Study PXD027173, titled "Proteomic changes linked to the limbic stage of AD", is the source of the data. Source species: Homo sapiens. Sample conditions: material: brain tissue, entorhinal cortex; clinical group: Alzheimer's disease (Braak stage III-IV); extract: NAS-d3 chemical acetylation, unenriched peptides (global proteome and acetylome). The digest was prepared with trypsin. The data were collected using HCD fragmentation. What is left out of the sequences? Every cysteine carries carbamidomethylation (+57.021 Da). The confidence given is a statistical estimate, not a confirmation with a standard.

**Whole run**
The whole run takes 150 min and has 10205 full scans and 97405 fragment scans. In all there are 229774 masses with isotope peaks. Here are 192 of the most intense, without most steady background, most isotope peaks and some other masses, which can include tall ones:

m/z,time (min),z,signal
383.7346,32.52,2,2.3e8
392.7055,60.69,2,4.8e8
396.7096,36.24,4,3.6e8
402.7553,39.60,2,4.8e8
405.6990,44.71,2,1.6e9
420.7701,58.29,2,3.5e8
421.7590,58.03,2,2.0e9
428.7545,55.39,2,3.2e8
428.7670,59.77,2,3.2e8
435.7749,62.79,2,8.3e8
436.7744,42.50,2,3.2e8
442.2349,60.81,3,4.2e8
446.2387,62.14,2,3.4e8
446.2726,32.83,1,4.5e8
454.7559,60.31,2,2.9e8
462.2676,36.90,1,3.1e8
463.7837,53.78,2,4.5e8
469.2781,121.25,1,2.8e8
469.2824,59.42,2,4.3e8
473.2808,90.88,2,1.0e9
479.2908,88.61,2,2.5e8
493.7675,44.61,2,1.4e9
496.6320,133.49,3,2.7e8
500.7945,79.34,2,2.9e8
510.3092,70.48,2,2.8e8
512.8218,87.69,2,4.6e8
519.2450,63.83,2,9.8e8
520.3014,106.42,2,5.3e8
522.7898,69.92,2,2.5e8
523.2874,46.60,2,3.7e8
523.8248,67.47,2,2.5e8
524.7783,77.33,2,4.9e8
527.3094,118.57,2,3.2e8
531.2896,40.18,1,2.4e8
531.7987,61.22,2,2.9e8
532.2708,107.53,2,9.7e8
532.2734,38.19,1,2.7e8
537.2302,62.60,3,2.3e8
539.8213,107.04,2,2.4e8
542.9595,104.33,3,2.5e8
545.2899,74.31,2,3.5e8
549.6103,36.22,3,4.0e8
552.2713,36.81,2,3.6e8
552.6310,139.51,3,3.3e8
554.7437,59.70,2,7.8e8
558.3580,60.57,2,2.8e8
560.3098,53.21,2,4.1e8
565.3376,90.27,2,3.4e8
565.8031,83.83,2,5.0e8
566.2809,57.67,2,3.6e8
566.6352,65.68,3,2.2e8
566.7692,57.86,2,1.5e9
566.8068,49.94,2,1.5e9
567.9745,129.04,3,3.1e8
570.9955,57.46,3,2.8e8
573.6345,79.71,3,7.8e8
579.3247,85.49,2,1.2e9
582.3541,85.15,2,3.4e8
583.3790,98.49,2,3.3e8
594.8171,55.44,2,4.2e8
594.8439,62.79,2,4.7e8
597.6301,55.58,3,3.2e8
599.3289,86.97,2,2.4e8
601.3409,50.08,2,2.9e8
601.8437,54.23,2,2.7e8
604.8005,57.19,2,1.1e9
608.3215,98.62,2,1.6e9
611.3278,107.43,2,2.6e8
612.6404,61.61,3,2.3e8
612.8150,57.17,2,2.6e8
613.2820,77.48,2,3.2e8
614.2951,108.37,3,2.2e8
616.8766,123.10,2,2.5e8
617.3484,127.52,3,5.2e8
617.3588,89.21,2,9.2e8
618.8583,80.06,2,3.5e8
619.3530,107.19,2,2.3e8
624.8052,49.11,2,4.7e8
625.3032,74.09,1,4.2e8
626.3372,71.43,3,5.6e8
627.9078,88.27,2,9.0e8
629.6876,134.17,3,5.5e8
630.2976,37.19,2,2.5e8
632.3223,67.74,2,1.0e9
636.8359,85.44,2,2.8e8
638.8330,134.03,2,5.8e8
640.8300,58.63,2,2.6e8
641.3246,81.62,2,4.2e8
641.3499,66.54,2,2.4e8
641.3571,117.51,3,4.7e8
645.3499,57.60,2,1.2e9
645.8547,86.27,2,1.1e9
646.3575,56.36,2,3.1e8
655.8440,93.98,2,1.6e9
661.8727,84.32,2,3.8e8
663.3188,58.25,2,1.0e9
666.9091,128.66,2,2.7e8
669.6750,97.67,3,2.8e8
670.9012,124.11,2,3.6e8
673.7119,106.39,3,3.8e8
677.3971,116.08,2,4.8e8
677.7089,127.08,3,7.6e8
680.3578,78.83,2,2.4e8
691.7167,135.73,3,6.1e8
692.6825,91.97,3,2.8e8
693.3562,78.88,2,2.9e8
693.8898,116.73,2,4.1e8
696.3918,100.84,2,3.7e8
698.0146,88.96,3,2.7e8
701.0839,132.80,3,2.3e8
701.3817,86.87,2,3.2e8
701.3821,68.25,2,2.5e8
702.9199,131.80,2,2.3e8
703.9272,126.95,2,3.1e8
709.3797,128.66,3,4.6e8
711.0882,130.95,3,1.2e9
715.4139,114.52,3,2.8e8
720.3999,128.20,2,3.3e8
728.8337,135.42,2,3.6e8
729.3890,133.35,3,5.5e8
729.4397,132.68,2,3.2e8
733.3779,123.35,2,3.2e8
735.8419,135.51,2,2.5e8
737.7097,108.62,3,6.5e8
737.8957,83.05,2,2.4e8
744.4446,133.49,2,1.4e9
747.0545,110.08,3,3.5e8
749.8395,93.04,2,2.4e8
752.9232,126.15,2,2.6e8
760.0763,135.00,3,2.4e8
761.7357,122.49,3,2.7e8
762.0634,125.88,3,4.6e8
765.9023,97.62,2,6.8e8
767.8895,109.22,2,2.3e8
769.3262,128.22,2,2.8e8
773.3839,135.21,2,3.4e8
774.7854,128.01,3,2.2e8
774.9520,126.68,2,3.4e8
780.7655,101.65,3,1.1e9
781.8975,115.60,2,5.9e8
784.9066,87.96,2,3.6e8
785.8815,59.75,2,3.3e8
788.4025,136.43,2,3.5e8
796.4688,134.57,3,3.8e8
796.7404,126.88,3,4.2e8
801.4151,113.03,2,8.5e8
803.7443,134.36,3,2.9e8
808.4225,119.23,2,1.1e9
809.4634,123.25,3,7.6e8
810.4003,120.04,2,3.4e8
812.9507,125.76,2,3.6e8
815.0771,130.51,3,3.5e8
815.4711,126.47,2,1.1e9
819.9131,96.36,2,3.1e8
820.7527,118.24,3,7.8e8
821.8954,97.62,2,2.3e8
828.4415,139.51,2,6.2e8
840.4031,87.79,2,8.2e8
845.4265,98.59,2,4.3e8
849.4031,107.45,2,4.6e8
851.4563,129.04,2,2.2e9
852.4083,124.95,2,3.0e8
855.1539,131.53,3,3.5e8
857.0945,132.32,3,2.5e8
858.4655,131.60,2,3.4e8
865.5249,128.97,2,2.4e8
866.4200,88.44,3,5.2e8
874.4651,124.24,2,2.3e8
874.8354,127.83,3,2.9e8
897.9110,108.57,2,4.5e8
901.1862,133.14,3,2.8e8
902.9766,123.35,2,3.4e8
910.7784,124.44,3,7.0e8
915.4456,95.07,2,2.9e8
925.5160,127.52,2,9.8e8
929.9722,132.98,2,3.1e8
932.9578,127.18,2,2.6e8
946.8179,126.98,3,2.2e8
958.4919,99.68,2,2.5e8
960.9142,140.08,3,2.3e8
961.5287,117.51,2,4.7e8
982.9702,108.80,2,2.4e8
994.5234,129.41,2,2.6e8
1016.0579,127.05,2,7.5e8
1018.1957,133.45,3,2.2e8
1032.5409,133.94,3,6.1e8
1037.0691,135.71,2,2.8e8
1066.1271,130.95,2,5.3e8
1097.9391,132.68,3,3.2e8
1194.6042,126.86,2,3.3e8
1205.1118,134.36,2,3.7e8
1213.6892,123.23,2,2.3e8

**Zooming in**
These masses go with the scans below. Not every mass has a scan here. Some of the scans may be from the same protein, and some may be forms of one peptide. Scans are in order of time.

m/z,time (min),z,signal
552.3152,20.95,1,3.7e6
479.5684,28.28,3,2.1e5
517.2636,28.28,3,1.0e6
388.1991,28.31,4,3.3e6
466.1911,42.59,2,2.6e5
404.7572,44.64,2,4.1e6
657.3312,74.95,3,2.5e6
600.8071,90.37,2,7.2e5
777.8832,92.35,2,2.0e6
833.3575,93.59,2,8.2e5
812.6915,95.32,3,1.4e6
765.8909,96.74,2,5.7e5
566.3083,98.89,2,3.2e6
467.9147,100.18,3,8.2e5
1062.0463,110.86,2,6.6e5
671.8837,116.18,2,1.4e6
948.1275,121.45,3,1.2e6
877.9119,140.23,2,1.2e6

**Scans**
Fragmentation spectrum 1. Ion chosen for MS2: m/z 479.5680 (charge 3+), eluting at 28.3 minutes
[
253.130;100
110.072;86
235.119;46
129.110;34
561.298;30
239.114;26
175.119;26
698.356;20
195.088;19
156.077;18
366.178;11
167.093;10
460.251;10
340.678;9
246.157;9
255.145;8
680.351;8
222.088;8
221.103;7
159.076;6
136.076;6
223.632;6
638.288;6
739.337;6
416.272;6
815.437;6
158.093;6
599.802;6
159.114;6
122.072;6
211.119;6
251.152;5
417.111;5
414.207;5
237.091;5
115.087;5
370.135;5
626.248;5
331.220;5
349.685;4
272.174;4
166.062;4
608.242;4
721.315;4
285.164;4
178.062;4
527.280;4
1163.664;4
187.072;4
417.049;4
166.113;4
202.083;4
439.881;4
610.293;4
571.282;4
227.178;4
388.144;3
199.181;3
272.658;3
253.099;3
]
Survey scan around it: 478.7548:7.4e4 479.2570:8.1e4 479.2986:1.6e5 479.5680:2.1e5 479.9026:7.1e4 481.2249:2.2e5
Peak annotations: 175.12 (y1 +R), 272.17 (y2 +P), 460.25 (y4 +ST), 561.30 (y5 +T), 698.36 (y6 +H), 349.69 (y6++), 239.11 (b2 +TH), 626.25 (b6), 739.34 (b7 +I), 158.09 (y1-NH3), 255.15 (y2-NH3), 680.35 (y6-H2O), 340.68 (y6-H2O++), 221.10 (b2-H2O), 608.24 (b6-H2O), 211.12 (a2), 159.08 (internal AS), 187.07 (internal DA), 202.08 (internal SN), 251.15 (internal IH), 388.14 (internal DASN), 110.07 (H immonium)
Rank 1: THDASNIHTSTPR (99%)
Protein: WD repeat-containing protein 47 (WDR47, O94967)

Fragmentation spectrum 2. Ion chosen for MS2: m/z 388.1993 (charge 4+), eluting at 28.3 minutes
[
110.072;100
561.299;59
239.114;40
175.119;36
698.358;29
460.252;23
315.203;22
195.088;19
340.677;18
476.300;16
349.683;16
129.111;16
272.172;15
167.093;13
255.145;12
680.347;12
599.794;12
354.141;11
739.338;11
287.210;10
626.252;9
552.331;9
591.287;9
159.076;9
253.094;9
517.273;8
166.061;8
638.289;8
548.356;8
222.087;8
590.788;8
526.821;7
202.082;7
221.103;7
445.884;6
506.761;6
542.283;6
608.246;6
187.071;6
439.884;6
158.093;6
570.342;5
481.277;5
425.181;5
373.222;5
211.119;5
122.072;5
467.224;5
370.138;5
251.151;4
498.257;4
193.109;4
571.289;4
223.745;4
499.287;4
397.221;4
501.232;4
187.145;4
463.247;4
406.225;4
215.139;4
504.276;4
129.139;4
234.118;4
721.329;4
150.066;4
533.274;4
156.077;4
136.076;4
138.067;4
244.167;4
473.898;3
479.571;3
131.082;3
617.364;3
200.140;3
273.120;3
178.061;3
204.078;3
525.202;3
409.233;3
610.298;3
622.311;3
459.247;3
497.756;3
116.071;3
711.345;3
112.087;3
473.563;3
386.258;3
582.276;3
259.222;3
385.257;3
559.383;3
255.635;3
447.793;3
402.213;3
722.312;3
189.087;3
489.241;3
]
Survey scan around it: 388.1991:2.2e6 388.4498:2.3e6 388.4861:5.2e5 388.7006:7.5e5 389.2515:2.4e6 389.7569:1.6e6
Compared with scan 1, the neutral mass is about 113.09 Da heavier. The two peak together, so the shorter may have broken off the longer in the ion source. The peaks in common include that scan's y1, y2, y4, y5, y6 and y6++. Shifted by that mass: that scan's b6 to 739.34 (b7 here).
Peak annotations: 175.12 (y1 +R), 272.17 (y2 +P), 373.22 (y3 +T), 460.25 (y4 +S), 561.30 (y5 +T), 698.36 (y6 +H), 349.68 (y6++), 406.23 (y7++ +I), 463.25 (y8++ +N), 506.76 (y9++ +S), 542.28 (y10++ +A), 599.79 (y11++ +D), 445.88 (y12+++ +H), 479.57 (y13+++ +T), 215.14 (b2 +LT), 467.22 (b4 +HD), 234.12 (b4++), 739.34 (b7 +ASN), 158.09 (y1-NH3), 255.15 (y2-NH3), 680.35 (y6-H2O), 340.68 (y6-H2O++), 397.22 (y7-H2O++), 497.76 (y9-H2O++), 533.27 (y10-H2O++), 590.79 (y11-H2O++), 591.29 (y11-NH3++), 721.33 (b7-H2O), 722.31 (b7-NH3), 187.15 (a2), 711.35 (a7), 131.08 (internal AS-CO), 159.08 (internal AS), 187.07 (internal DA), 189.09 (internal TS), 202.08 (internal SN), 211.12 (internal TH-CO), 221.10 (internal TH-H2O), 239.11 (internal TH), 251.15 (internal IH), 253.09 (internal HD), 273.12 (internal ASN), 354.14 (internal THD), 425.18 (internal THDA), 110.07 (H immonium), 112.09 (R-NH3 immonium)
Rank 1: LTHDASNIHTSTPR (99%)
Protein: WD repeat-containing protein 47 (WDR47, O94967)

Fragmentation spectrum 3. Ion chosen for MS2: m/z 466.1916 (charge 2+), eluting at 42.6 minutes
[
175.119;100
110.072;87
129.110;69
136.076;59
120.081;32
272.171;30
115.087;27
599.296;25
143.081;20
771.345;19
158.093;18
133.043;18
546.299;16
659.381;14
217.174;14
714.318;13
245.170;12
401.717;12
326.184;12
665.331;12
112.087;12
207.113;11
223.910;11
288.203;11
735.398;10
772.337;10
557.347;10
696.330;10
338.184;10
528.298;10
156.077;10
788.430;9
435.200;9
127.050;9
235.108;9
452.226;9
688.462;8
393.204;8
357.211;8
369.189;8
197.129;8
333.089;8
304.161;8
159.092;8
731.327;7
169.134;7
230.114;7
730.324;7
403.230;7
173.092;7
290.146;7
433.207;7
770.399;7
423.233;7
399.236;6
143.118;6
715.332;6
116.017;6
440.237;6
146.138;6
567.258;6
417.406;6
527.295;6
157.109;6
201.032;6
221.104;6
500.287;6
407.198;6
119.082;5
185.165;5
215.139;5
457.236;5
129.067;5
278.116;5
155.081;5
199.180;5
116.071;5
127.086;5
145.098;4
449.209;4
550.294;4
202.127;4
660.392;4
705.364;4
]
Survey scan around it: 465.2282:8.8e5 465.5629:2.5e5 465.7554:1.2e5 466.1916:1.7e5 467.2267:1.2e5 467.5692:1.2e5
Peak annotations: 175.12 (y1 +R), 338.18 (y2 +Y), 452.23 (y3 +N), 599.30 (y4 +F), 714.32 (y5 +D), 771.35 (y6 +G), 333.09 (b3 +CGD), 157.11 (y1-H2O), 158.09 (y1-NH3), 435.20 (y3-NH3), 133.04 (a1), 112.09 (R-NH3 immonium), 120.08 (F immonium), 136.08 (Y immonium)
Rank 1: CGDFNYR (99%)
Protein: Synaptojanin-1 (SYNJ1, O43426) (or a close relative)

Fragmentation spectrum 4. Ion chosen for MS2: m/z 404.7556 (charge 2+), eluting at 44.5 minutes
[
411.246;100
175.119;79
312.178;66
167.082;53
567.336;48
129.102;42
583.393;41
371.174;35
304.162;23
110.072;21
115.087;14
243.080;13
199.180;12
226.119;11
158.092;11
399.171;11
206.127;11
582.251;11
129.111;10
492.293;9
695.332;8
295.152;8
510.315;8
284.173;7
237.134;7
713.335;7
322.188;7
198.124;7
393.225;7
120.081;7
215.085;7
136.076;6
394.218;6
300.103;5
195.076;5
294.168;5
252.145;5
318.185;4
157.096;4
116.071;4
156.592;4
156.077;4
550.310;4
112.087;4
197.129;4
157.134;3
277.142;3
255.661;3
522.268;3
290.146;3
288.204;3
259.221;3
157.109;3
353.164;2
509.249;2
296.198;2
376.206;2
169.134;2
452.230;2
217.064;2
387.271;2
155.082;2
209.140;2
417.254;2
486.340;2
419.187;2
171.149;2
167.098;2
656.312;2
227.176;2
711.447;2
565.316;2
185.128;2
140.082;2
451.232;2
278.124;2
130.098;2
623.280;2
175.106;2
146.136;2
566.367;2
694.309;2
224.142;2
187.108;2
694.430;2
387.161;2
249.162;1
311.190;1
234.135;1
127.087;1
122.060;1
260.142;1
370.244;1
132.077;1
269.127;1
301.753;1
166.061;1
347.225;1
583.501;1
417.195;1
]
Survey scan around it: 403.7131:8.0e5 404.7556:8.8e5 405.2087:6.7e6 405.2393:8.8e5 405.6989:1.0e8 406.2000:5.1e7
Peak annotations: 175.12 (y1 +R), 288.20 (y2 +L), 387.27 (y3 +V), 486.34 (y4 +V), 583.39 (y5 +P), 711.45 (y6 +Q), 226.12 (b2 +PQ), 157.11 (y1-H2O), 158.09 (y1-NH3), 370.24 (y3-NH3), 566.37 (y5-NH3), 694.43 (y6-NH3), 198.12 (a2), 112.09 (R-NH3 immonium)
Rank 1: PQPVVLR (99%)
Protein: Ras/Rap GTPase-activating protein SynGAP (SYNGAP1, Q96PV0)

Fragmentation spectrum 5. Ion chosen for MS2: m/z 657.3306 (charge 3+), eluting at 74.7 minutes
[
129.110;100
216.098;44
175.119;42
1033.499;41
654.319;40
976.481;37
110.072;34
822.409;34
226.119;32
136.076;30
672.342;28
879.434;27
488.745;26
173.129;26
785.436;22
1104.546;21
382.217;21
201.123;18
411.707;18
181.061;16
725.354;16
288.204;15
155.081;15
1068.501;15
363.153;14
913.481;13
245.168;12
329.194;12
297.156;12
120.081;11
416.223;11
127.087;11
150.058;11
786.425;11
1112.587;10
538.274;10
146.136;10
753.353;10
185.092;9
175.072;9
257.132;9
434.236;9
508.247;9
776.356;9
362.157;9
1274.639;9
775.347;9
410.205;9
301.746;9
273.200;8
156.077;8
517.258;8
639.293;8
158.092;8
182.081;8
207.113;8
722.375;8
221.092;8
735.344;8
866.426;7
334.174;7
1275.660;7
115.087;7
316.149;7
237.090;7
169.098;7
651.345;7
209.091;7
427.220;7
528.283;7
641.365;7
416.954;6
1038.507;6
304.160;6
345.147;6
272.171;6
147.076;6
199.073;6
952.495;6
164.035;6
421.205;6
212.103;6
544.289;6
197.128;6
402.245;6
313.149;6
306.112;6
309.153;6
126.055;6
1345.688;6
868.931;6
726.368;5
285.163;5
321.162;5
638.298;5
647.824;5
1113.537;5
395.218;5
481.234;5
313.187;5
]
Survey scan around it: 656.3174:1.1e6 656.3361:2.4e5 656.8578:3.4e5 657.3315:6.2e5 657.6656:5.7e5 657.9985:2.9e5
Peak annotations: 175.12 (y1 +R), 434.24 (y4 +STA), 654.32 (y6 +GY), 725.35 (y7 +A), 822.41 (y8 +P), 411.71 (y8++), 879.43 (y9 +G), 976.48 (y10 +P), 488.75 (y10++), 1033.50 (y11 +G), 517.26 (y11++), 1104.55 (y12 +A), 1274.64 (y14 +GL), 1345.69 (y15 +A), 216.10 (b2 +SQ), 313.15 (b3 +P), 753.35 (b8), 866.43 (b9 +L), 158.09 (y1-NH3), 329.19 (y3-H2O), 416.22 (y4-H2O), 508.25 (y11-H2O++), 868.93 (y19-H2O++), 199.07 (b2-NH3), 735.34 (b8-H2O), 212.10 (internal GPG), 226.12 (internal AGP), 297.16 (internal PQA), 309.15 (internal GPGP), 313.19 (internal AGLA), 410.21 (internal QPSP), 136.08 (Y immonium)
Rank 1: SQPSPQAGLAGPGPAGYSTAR (99%)
Protein: Synaptojanin-1 (SYNJ1, O43426)

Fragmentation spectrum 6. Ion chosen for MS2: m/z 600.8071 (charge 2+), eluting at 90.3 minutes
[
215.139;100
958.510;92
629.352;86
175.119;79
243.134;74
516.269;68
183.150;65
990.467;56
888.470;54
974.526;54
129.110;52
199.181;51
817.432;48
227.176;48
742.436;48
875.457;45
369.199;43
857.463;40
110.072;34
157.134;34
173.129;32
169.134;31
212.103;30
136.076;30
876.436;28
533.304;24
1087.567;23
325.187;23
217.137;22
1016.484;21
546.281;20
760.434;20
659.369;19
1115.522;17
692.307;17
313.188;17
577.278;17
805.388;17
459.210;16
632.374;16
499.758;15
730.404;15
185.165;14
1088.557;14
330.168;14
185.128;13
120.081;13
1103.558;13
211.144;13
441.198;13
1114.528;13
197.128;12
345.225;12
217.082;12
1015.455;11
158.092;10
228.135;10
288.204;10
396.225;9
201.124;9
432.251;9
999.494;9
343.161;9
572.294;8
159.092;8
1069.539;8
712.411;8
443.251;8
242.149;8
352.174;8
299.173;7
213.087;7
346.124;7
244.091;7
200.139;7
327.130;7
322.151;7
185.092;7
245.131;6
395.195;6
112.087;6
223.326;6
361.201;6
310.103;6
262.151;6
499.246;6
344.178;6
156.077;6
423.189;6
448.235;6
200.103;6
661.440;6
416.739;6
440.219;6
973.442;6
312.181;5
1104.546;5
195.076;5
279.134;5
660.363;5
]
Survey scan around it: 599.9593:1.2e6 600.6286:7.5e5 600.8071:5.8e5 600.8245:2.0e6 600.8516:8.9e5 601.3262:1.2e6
Peak annotations: 175.12 (y1 +R), 448.24 (y3 +LC), 577.28 (y4 +E), 692.31 (y5 +D), 805.39 (y6 +L), 876.44 (y7 +A), 990.47 (y8 +N), 1103.56 (y9 +I), 211.14 (b2 +PI), 325.19 (b3 +N), 396.23 (b4 +A), 158.09 (y1-NH3), 973.44 (y8-NH3), 183.15 (a2), 112.09 (R-NH3 immonium)
Rank 1: PINALDELCR (99%)
Protein: Phosphatidylinositol 3,4,5-trisphosphate-dependent Rac exchanger 1 protein (PREX1, Q8TCU6)

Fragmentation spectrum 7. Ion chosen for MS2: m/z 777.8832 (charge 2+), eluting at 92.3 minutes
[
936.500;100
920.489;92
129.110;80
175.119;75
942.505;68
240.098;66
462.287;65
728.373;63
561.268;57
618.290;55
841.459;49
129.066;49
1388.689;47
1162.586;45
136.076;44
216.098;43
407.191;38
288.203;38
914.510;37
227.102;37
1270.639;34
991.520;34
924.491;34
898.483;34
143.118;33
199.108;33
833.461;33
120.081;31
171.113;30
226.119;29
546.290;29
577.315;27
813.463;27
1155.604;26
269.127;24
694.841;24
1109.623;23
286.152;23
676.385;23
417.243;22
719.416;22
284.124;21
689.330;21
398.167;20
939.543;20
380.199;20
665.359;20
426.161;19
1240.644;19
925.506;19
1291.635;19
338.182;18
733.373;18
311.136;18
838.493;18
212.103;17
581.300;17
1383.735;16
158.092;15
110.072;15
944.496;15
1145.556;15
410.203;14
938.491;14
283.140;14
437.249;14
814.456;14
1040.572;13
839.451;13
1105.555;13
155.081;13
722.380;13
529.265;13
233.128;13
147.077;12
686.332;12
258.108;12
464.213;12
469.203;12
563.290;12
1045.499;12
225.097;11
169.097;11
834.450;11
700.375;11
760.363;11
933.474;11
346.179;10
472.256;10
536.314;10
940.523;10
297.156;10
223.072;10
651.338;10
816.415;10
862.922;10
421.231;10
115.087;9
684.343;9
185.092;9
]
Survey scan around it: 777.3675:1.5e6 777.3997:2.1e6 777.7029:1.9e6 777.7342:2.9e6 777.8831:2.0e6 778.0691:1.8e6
Compared with scan 5, this peptide measures about 415.22 Da lighter. Shared peaks include scan 5's b2. Shifted by that mass: scan 5's y8 to 407.19 (y4 here), y9 to 464.21 (y5 here), y10 to 561.27 (y6 here), y11 to 618.29 (y7 here), y12 to 689.33 (y8 here).
Peak annotations: 407.19 (y4), 464.21 (y5 +G), 561.27 (y6 +P), 618.29 (y7 +G), 689.33 (y8 +A), 216.10 (b2 +SQ), 136.08 (Y immonium)
Rank 1: SQPSPQAGLAGPGPAGY (70%)
Protein: Synaptojanin-1 (SYNJ1, O43426), if the peptide is right

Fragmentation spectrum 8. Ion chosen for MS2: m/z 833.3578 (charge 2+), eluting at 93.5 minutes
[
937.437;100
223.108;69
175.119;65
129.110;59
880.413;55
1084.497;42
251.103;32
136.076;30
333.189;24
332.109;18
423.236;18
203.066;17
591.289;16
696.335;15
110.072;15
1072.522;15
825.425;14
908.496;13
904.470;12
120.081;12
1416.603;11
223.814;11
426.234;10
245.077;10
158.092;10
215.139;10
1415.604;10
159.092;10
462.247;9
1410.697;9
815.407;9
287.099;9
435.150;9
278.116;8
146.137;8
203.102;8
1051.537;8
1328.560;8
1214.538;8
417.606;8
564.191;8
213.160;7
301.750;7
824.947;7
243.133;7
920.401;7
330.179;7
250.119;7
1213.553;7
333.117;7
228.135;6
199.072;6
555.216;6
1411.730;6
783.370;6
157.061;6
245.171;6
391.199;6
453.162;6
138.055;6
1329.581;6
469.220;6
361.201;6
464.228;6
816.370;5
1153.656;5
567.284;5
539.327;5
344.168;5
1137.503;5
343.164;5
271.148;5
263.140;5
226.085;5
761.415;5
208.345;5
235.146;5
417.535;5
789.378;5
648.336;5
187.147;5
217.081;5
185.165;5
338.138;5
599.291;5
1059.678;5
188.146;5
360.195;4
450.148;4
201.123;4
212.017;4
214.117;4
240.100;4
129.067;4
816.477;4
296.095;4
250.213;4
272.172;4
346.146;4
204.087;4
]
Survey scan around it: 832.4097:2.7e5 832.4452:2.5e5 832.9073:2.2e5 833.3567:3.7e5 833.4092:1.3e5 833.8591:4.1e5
Peak annotations: 175.12 (y1 +R), 423.24 (y3 +FT), 696.34 (y6 +GTD), 783.37 (y7 +S), 880.41 (y8 +P), 937.44 (y9 +G), 469.22 (y9++), 1084.50 (y10 +F), 1213.55 (y11 +E), 1328.56 (y12 +D), 1415.60 (y13 +S), 251.10 (b2 +SY), 338.14 (b3 +S), 453.16 (b4 +D), 158.09 (y1-NH3), 920.40 (y9-NH3), 435.15 (b4-H2O), 564.19 (b5-H2O), 223.11 (a2), 199.07 (internal TD-H2O), 203.07 (internal SD), 217.08 (internal TD), 245.08 (internal DE), 332.11 (internal SDE), 343.16 (internal PSGT), 120.08 (F immonium), 136.08 (Y immonium), 1416.60 (y13 M+1)
Rank 1: SYSDEFGPSGTDFTR (99%)
Protein: Ras/Rap GTPase-activating protein SynGAP (SYNGAP1, Q96PV0)

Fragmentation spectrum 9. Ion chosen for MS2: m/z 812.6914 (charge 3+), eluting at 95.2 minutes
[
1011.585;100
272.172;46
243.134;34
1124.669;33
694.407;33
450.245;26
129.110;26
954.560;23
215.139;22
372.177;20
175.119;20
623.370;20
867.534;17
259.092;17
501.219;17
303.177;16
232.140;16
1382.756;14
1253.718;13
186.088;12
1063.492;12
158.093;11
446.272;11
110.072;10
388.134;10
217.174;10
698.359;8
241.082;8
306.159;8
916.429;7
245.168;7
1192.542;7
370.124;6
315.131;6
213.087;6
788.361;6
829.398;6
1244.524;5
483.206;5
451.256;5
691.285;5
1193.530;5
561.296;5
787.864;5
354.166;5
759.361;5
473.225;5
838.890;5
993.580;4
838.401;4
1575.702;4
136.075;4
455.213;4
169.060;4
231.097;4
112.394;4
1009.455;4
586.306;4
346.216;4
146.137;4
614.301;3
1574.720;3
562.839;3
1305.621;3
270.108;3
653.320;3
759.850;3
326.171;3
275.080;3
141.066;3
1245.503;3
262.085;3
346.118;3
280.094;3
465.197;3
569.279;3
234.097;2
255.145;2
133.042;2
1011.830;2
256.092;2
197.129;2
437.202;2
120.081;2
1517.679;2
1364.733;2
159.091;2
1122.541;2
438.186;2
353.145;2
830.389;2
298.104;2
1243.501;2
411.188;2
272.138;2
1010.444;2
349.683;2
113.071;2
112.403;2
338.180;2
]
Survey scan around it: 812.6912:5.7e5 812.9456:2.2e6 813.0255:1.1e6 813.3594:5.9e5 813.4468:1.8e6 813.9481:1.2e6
Peak annotations: 175.12 (y1 +R), 446.27 (y4 +GTI), 561.30 (y5 +D), 698.36 (y6 +H), 349.68 (y6++), 829.40 (y7 +M), 916.43 (y8 +S), 1063.49 (y9 +F), 1192.54 (y10 +E), 1305.62 (y11 +L), 653.32 (y11++), 1517.68 (y13 +PD), 759.36 (y13++), 1574.72 (y14 +G), 787.86 (y14++), 838.40 (y15++ +T), 186.09 (b2 +NA), 315.13 (b3 +E), 1244.52 (b12), 169.06 (b2-NH3), 298.10 (b3-NH3), 158.09 (a2), 110.07 (H immonium), 120.08 (F immonium), 133.04 (C(cam) immonium), 788.36 (y14++ M+1)
Rank 1: NAETCNATGPDLEFSMHDGTIR (99%)
Protein: WD repeat-containing protein 47 (WDR47, O94967)

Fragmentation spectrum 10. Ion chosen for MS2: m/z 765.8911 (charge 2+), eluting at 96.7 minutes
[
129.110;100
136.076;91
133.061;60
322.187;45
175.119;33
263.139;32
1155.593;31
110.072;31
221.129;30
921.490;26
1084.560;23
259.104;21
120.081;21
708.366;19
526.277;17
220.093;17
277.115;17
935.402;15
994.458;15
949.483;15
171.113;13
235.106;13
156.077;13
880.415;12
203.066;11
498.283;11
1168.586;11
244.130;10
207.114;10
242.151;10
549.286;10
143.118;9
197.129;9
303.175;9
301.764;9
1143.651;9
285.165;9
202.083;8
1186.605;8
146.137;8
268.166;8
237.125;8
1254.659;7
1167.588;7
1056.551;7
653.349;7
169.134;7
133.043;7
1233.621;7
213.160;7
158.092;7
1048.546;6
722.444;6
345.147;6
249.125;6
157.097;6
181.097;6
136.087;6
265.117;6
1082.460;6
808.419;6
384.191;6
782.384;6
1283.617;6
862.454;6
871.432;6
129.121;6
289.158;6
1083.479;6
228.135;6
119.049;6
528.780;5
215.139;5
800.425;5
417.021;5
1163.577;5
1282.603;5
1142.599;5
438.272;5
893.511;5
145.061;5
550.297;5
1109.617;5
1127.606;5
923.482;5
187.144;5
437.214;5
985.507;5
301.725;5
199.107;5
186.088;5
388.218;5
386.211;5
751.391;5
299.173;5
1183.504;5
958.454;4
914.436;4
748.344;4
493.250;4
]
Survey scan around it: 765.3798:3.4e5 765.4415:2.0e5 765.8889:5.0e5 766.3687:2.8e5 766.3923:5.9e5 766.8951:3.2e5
Peak annotations: 133.06 (y1 +N), 220.09 (y2 +S), 277.12 (y3 +G), 171.11 (b2 +AV), 242.15 (b3 +A), 526.28 (b5 +FH), 751.39 (b8 +PAG), 808.42 (b9 +G), 921.49 (b10 +L), 1084.56 (b11 +Y), 1155.59 (b12 +A), 1254.66 (b13 +V), 202.08 (y2-H2O), 203.07 (y2-NH3), 259.10 (y3-H2O), 143.12 (a2), 498.28 (a5), 1127.61 (a12), 186.09 (internal AGG), 228.14 (internal GGL), 244.13 (internal VGS), 299.17 (internal AGGL), 110.07 (H immonium), 120.08 (F immonium), 136.08 (Y immonium)
Rank 1: AVAFHPAGGLYAVGSN (99%)
Protein: WD repeat-containing protein 47 (WDR47, O94967)

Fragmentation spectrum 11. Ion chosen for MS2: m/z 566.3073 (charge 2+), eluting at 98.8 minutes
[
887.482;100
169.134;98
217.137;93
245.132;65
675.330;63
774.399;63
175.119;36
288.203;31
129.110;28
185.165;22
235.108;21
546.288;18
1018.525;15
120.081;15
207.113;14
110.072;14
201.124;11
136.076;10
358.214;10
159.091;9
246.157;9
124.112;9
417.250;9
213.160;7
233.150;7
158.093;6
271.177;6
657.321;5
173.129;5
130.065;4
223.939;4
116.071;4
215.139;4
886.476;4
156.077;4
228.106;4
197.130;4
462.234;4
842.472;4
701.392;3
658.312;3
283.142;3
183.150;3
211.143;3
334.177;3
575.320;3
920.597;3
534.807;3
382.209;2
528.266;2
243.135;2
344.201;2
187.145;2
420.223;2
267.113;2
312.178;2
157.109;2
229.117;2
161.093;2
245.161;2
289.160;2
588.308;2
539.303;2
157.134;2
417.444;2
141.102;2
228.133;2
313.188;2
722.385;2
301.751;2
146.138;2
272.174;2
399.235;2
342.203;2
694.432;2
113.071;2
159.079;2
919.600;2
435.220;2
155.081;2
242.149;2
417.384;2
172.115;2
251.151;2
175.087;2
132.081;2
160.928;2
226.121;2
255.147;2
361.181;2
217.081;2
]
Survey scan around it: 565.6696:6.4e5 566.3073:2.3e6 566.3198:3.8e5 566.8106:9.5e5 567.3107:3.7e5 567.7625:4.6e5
Peak annotations: 175.12 (y1 +R), 288.20 (y2 +L), 417.25 (y3 +E), 546.29 (y4 +E), 675.33 (y5 +E), 774.40 (y6 +V), 887.48 (y7 +L), 1018.53 (y8 +M), 245.13 (b2 +LM), 358.21 (b3 +L), 157.11 (y1-H2O), 158.09 (y1-NH3), 271.18 (y2-NH3), 399.24 (y3-H2O), 657.32 (y5-H2O), 217.14 (a2), 185.17 (internal LV-CO), 201.12 (internal VE-CO), 213.16 (internal LV), 215.14 (internal EL-CO), 229.12 (internal VE), 243.14 (internal EL), 342.20 (internal LVE), 344.20 (internal MLV)
Rank 1: LMLVEEELR (99%)
Protein: Ras/Rap GTPase-activating protein SynGAP (SYNGAP1, Q96PV0)

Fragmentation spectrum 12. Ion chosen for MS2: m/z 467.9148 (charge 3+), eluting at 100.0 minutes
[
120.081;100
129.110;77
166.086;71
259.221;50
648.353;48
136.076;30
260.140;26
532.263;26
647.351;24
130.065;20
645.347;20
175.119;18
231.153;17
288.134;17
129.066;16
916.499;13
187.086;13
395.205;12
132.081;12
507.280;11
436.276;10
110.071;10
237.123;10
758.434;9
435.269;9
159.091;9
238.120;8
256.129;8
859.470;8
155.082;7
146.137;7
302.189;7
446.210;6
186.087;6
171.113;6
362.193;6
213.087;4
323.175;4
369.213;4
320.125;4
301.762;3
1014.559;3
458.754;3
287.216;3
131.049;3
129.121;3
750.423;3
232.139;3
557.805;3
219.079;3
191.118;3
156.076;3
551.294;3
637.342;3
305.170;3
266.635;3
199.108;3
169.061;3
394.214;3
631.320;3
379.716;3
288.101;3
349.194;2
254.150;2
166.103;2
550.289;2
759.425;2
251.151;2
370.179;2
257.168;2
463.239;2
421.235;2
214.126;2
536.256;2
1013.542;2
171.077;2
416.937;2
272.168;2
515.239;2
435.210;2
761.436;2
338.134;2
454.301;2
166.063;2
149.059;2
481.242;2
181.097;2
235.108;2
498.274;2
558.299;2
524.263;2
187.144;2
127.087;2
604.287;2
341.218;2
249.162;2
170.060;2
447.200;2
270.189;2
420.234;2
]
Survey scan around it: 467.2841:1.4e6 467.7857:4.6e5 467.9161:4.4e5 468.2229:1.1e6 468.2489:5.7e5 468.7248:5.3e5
Peak annotations: 175.12 (y1 +R), 232.14 (y2 +G), 395.21 (y3 +Y), 532.26 (y4 +H), 266.64 (y4++), 645.35 (y5 +L), 323.18 (y5++), 758.43 (y6 +L), 379.72 (y6++), 859.47 (y7 +T), 916.50 (y8 +G), 458.75 (y8++), 1013.54 (y9 +P), 507.28 (y9++), 557.81 (y10++ +T), 288.13 (b2 +TW), 515.24 (y4-NH3), 421.24 (y7-H2O++), 498.27 (y9-H2O++), 260.14 (a2), 238.12 (internal TPG-H2O), 256.13 (internal TPG), 369.21 (internal PGTL), 110.07 (H immonium), 136.08 (Y immonium), 159.09 (W immonium)
Rank 1: TWTPGTLLHYGR (99%)
Protein: Synaptojanin-1 (SYNJ1, O43426)

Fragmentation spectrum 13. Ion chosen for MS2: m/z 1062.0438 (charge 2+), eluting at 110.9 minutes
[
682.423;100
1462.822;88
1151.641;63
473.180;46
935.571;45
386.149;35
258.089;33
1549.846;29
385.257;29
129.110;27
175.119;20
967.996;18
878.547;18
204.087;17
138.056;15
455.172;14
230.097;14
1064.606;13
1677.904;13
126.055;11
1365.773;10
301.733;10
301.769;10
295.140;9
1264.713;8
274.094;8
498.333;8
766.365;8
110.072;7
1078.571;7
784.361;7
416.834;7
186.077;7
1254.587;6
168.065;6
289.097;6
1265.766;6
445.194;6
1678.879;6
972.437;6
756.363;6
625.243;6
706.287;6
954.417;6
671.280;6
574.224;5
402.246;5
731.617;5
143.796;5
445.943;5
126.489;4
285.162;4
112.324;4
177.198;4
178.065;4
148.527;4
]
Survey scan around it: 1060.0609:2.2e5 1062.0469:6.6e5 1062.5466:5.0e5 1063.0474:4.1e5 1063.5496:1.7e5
Peak annotations: 175.12 (y1 +R), 385.26 (y3 +PI), 498.33 (y4 +L), 682.42 (y6 +PS), 878.55 (y8 +PV), 935.57 (y9 +G), 1064.61 (y10 +E), 1151.64 (y11 +S), 1264.71 (y12 +I), 1365.77 (y13 +T), 1462.82 (y14 +P), 1549.85 (y15 +S), 1677.90 (y16 +Q), 968.00 (y18++ +PC), 574.22 (b5), 972.44 (b9), 954.42 (b9-H2O), 230.10 (internal PC-CO), 258.09 (internal PC), 289.10 (internal CQ), 386.15 (internal PCQ), 473.18 (internal SPCQ), 671.28 (internal PCQSPT)
Rank 1: TSPCQSPTISEGPVPSLPIR (99%)
Protein: Synaptojanin-1 (SYNJ1, O43426)

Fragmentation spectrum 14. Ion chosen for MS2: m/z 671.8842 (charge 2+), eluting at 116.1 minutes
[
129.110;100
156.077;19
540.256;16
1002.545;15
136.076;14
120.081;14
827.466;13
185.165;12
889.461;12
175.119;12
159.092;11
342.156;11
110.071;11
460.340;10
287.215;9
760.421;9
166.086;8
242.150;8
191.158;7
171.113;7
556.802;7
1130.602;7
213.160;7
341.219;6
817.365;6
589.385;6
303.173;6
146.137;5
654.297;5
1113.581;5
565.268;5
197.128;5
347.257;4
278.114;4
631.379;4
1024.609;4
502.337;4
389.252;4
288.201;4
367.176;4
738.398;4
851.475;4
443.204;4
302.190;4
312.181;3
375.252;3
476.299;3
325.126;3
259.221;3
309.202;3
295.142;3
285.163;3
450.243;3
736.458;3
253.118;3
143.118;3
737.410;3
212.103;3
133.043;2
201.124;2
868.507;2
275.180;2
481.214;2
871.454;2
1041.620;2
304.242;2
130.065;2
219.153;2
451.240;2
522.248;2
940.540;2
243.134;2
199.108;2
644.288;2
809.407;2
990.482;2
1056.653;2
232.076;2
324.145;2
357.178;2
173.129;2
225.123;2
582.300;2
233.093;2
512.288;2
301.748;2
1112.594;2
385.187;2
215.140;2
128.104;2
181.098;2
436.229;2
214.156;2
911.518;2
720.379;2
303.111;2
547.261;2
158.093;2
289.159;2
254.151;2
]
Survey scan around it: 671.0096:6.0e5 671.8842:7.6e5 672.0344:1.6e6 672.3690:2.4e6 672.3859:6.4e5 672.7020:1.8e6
Peak annotations: 175.12 (y1 +R), 288.20 (y2 +L), 389.25 (y3 +T), 502.34 (y4 +L), 631.38 (y5 +E), 760.42 (y6 +E), 889.46 (y7 +E), 1002.55 (y8 +L), 1130.60 (y9 +Q), 213.16 (b2 +VL), 341.22 (b3 +Q), 158.09 (y1-NH3), 871.45 (y7-H2O), 436.23 (y7-H2O++), 1112.59 (y9-H2O), 1113.58 (y9-NH3), 556.80 (y9-H2O++), 185.17 (a2)
Rank 1: VLQLEEELTLR (99%)
Protein: CAP-Gly domain-containing linker protein 2 (CLIP2, Q9UDT6)

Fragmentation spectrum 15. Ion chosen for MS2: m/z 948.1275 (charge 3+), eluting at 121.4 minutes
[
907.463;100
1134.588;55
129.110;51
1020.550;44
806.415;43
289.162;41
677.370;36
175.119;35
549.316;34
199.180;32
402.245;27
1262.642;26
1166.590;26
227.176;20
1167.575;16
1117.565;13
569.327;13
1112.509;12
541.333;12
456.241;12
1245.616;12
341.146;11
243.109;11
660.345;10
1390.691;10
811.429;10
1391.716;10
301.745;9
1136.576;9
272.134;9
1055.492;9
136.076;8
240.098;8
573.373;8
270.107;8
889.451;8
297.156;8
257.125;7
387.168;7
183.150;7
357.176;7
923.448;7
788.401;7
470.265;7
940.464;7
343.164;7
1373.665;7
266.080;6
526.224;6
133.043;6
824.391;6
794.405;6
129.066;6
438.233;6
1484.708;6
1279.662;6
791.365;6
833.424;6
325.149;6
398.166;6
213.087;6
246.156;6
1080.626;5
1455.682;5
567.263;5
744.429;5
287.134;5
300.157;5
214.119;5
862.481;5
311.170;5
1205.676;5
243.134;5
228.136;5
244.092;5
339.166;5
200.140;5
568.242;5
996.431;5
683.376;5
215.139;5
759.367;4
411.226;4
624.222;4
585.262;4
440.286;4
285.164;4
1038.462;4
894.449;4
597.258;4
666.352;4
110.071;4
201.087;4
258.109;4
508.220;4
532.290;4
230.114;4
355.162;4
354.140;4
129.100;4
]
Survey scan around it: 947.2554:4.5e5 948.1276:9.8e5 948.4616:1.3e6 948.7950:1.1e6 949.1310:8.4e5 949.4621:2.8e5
Peak annotations: 175.12 (y1 +R), 289.16 (y2 +N), 402.25 (y3 +L), 549.32 (y4 +F), 677.37 (y5 +Q), 806.42 (y6 +E), 907.46 (y7 +T), 1020.55 (y8 +L), 1134.59 (y9 +N), 1262.64 (y10 +Q), 1390.69 (y11 +Q), 894.45 (y15++), 227.18 (b2 +LL), 470.27 (b5 +EGG), 569.33 (b6 +V), 683.38 (b7 +N), 811.43 (b8 +Q), 940.46 (b9 +E), 1055.49 (b10 +D), 1112.51 (b11 +G), 272.13 (y2-NH3), 532.29 (y4-NH3), 660.35 (y5-NH3), 788.40 (y6-H2O), 889.45 (y7-H2O), 1117.57 (y9-NH3), 1245.62 (y10-NH3), 1373.67 (y11-NH3), 666.35 (b7-NH3), 794.41 (b8-NH3), 923.45 (b9-NH3), 1038.46 (b10-NH3), 199.18 (a2), 541.33 (a6), 200.14 (internal NL-CO), 213.09 (internal PD), 214.12 (internal VN), 215.14 (internal LT), 228.14 (internal NL), 230.11 (internal QE-CO), 240.10 (internal QE-H2O), 243.11 (internal NQ), 243.13 (internal LE), 244.09 (internal DQ), 257.13 (internal QQ), 258.11 (internal QE), 270.11 (internal DGP), 300.16 (internal LEG), 341.15 (internal PDQ), 343.16 (internal EGGV), 357.18 (internal LEGG), 398.17 (internal GPDQ), 597.26 (internal PDQQQ)
Rank 1: LLEGGVNQEDGPDQQQNLTEQFLNR (99%)
Protein: WD repeat-containing protein 47 (WDR47, O94967)

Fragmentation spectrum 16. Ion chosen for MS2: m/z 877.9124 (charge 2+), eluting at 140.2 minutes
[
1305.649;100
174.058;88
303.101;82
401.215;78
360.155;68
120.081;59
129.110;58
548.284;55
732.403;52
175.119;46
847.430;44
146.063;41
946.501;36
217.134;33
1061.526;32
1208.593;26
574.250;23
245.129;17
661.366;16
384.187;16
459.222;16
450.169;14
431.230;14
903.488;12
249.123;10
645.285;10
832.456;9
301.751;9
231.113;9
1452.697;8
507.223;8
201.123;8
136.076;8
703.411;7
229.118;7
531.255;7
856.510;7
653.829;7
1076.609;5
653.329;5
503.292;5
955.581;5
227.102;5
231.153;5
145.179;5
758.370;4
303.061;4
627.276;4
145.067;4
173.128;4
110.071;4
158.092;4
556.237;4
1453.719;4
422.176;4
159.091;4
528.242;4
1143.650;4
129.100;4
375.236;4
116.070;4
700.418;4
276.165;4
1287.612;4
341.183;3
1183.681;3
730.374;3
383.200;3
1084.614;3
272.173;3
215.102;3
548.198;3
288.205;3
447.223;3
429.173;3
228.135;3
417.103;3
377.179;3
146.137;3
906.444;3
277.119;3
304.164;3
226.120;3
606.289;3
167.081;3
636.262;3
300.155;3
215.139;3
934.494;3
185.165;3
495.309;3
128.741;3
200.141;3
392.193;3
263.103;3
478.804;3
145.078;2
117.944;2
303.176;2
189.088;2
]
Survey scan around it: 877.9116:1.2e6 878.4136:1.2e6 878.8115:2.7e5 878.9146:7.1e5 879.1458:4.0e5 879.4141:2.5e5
Peak annotations: 175.12 (y1 +R), 304.16 (y2 +E), 401.22 (y3 +P), 548.28 (y4 +F), 661.37 (y5 +L), 732.40 (y6 +A), 847.43 (y7 +D), 946.50 (y8 +V), 1061.53 (y9 +D), 1208.59 (y10 +F), 1305.65 (y11 +P), 653.33 (y11++), 174.06 (b1 +[Acetyl]-M), 303.10 (b2 +E), 450.17 (b3 +F), 158.09 (y1-NH3), 383.20 (y3-H2O), 384.19 (y3-NH3), 531.26 (y4-NH3), 146.06 (a1), 422.18 (a3), 215.10 (internal DV), 217.13 (internal FP-CO), 227.10 (internal PE), 245.13 (internal FP), 249.12 (internal EF-CO), 263.10 (internal FD), 277.12 (internal EF), 300.16 (internal DAL), 360.16 (internal PFD), 447.22 (internal DALF), 459.22 (internal PFDV), 507.22 (internal FPFD), 574.25 (internal PFDVD), 645.29 (internal PFDVDA), 120.08 (F immonium), 653.83 (y11++ M+1)
Rank 1: [Acetyl]-MEFPFDVDALFPER (99%)
Protein: Alpha-tubulin N-acetyltransferase 1 (ATAT1, Q5SQI0)

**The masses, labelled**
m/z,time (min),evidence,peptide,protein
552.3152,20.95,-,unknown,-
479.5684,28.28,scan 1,THDASNIHTSTPR,WDR47
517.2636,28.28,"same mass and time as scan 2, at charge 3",LTHDASNIHTSTPR,WDR47
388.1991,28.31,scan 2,LTHDASNIHTSTPR,WDR47
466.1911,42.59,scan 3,CGDFNYR,SYNJ1 (or a close relative)
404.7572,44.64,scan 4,PQPVVLR,SYNGAP1
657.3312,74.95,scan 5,SQPSPQAGLAGPGPAGYSTAR,SYNJ1
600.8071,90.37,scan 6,PINALDELCR,PREX1
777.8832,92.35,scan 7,SQPSPQAGLAGPGPAGY (uncertain),"SYNJ1, if the peptide is right"
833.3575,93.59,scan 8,SYSDEFGPSGTDFTR,SYNGAP1
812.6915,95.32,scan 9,NAETCNATGPDLEFSMHDGTIR,WDR47
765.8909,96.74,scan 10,AVAFHPAGGLYAVGSN,WDR47
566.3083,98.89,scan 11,LMLVEEELR,SYNGAP1
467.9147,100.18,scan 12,TWTPGTLLHYGR,SYNJ1
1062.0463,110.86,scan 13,TSPCQSPTISEGPVPSLPIR,SYNJ1
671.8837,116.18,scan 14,VLQLEEELTLR,CLIP2
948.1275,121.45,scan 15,LLEGGVNQEDGPDQQQNLTEQFLNR,WDR47
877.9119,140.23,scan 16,[Acetyl]-MEFPFDVDALFPER,ATAT1

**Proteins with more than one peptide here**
- Scans 1, 2, 9, 10 and 15: 5 peptides of WD repeat-containing protein 47 (WDR47, O94967). These scans cover residues 454-478, 531-544, 611-626 and 691-712 of its 919 residues.
- Scans 3, 5, 12 and 13: 4 peptides of Synaptojanin-1 (SYNJ1, O43426). These scans cover residues 728-734, 840-851, 1048-1067 and 1175-1195 of its 1573 residues. 1 of the peptides could also come from a close relative. Scan 7 may belong here too.
- Scans 4, 8 and 11: 3 peptides of Ras/Rap GTPase-activating protein SynGAP (SYNGAP1, Q96PV0). These scans cover residues 743-749, 1005-1019 and 1266-1274 of its 1343 residues.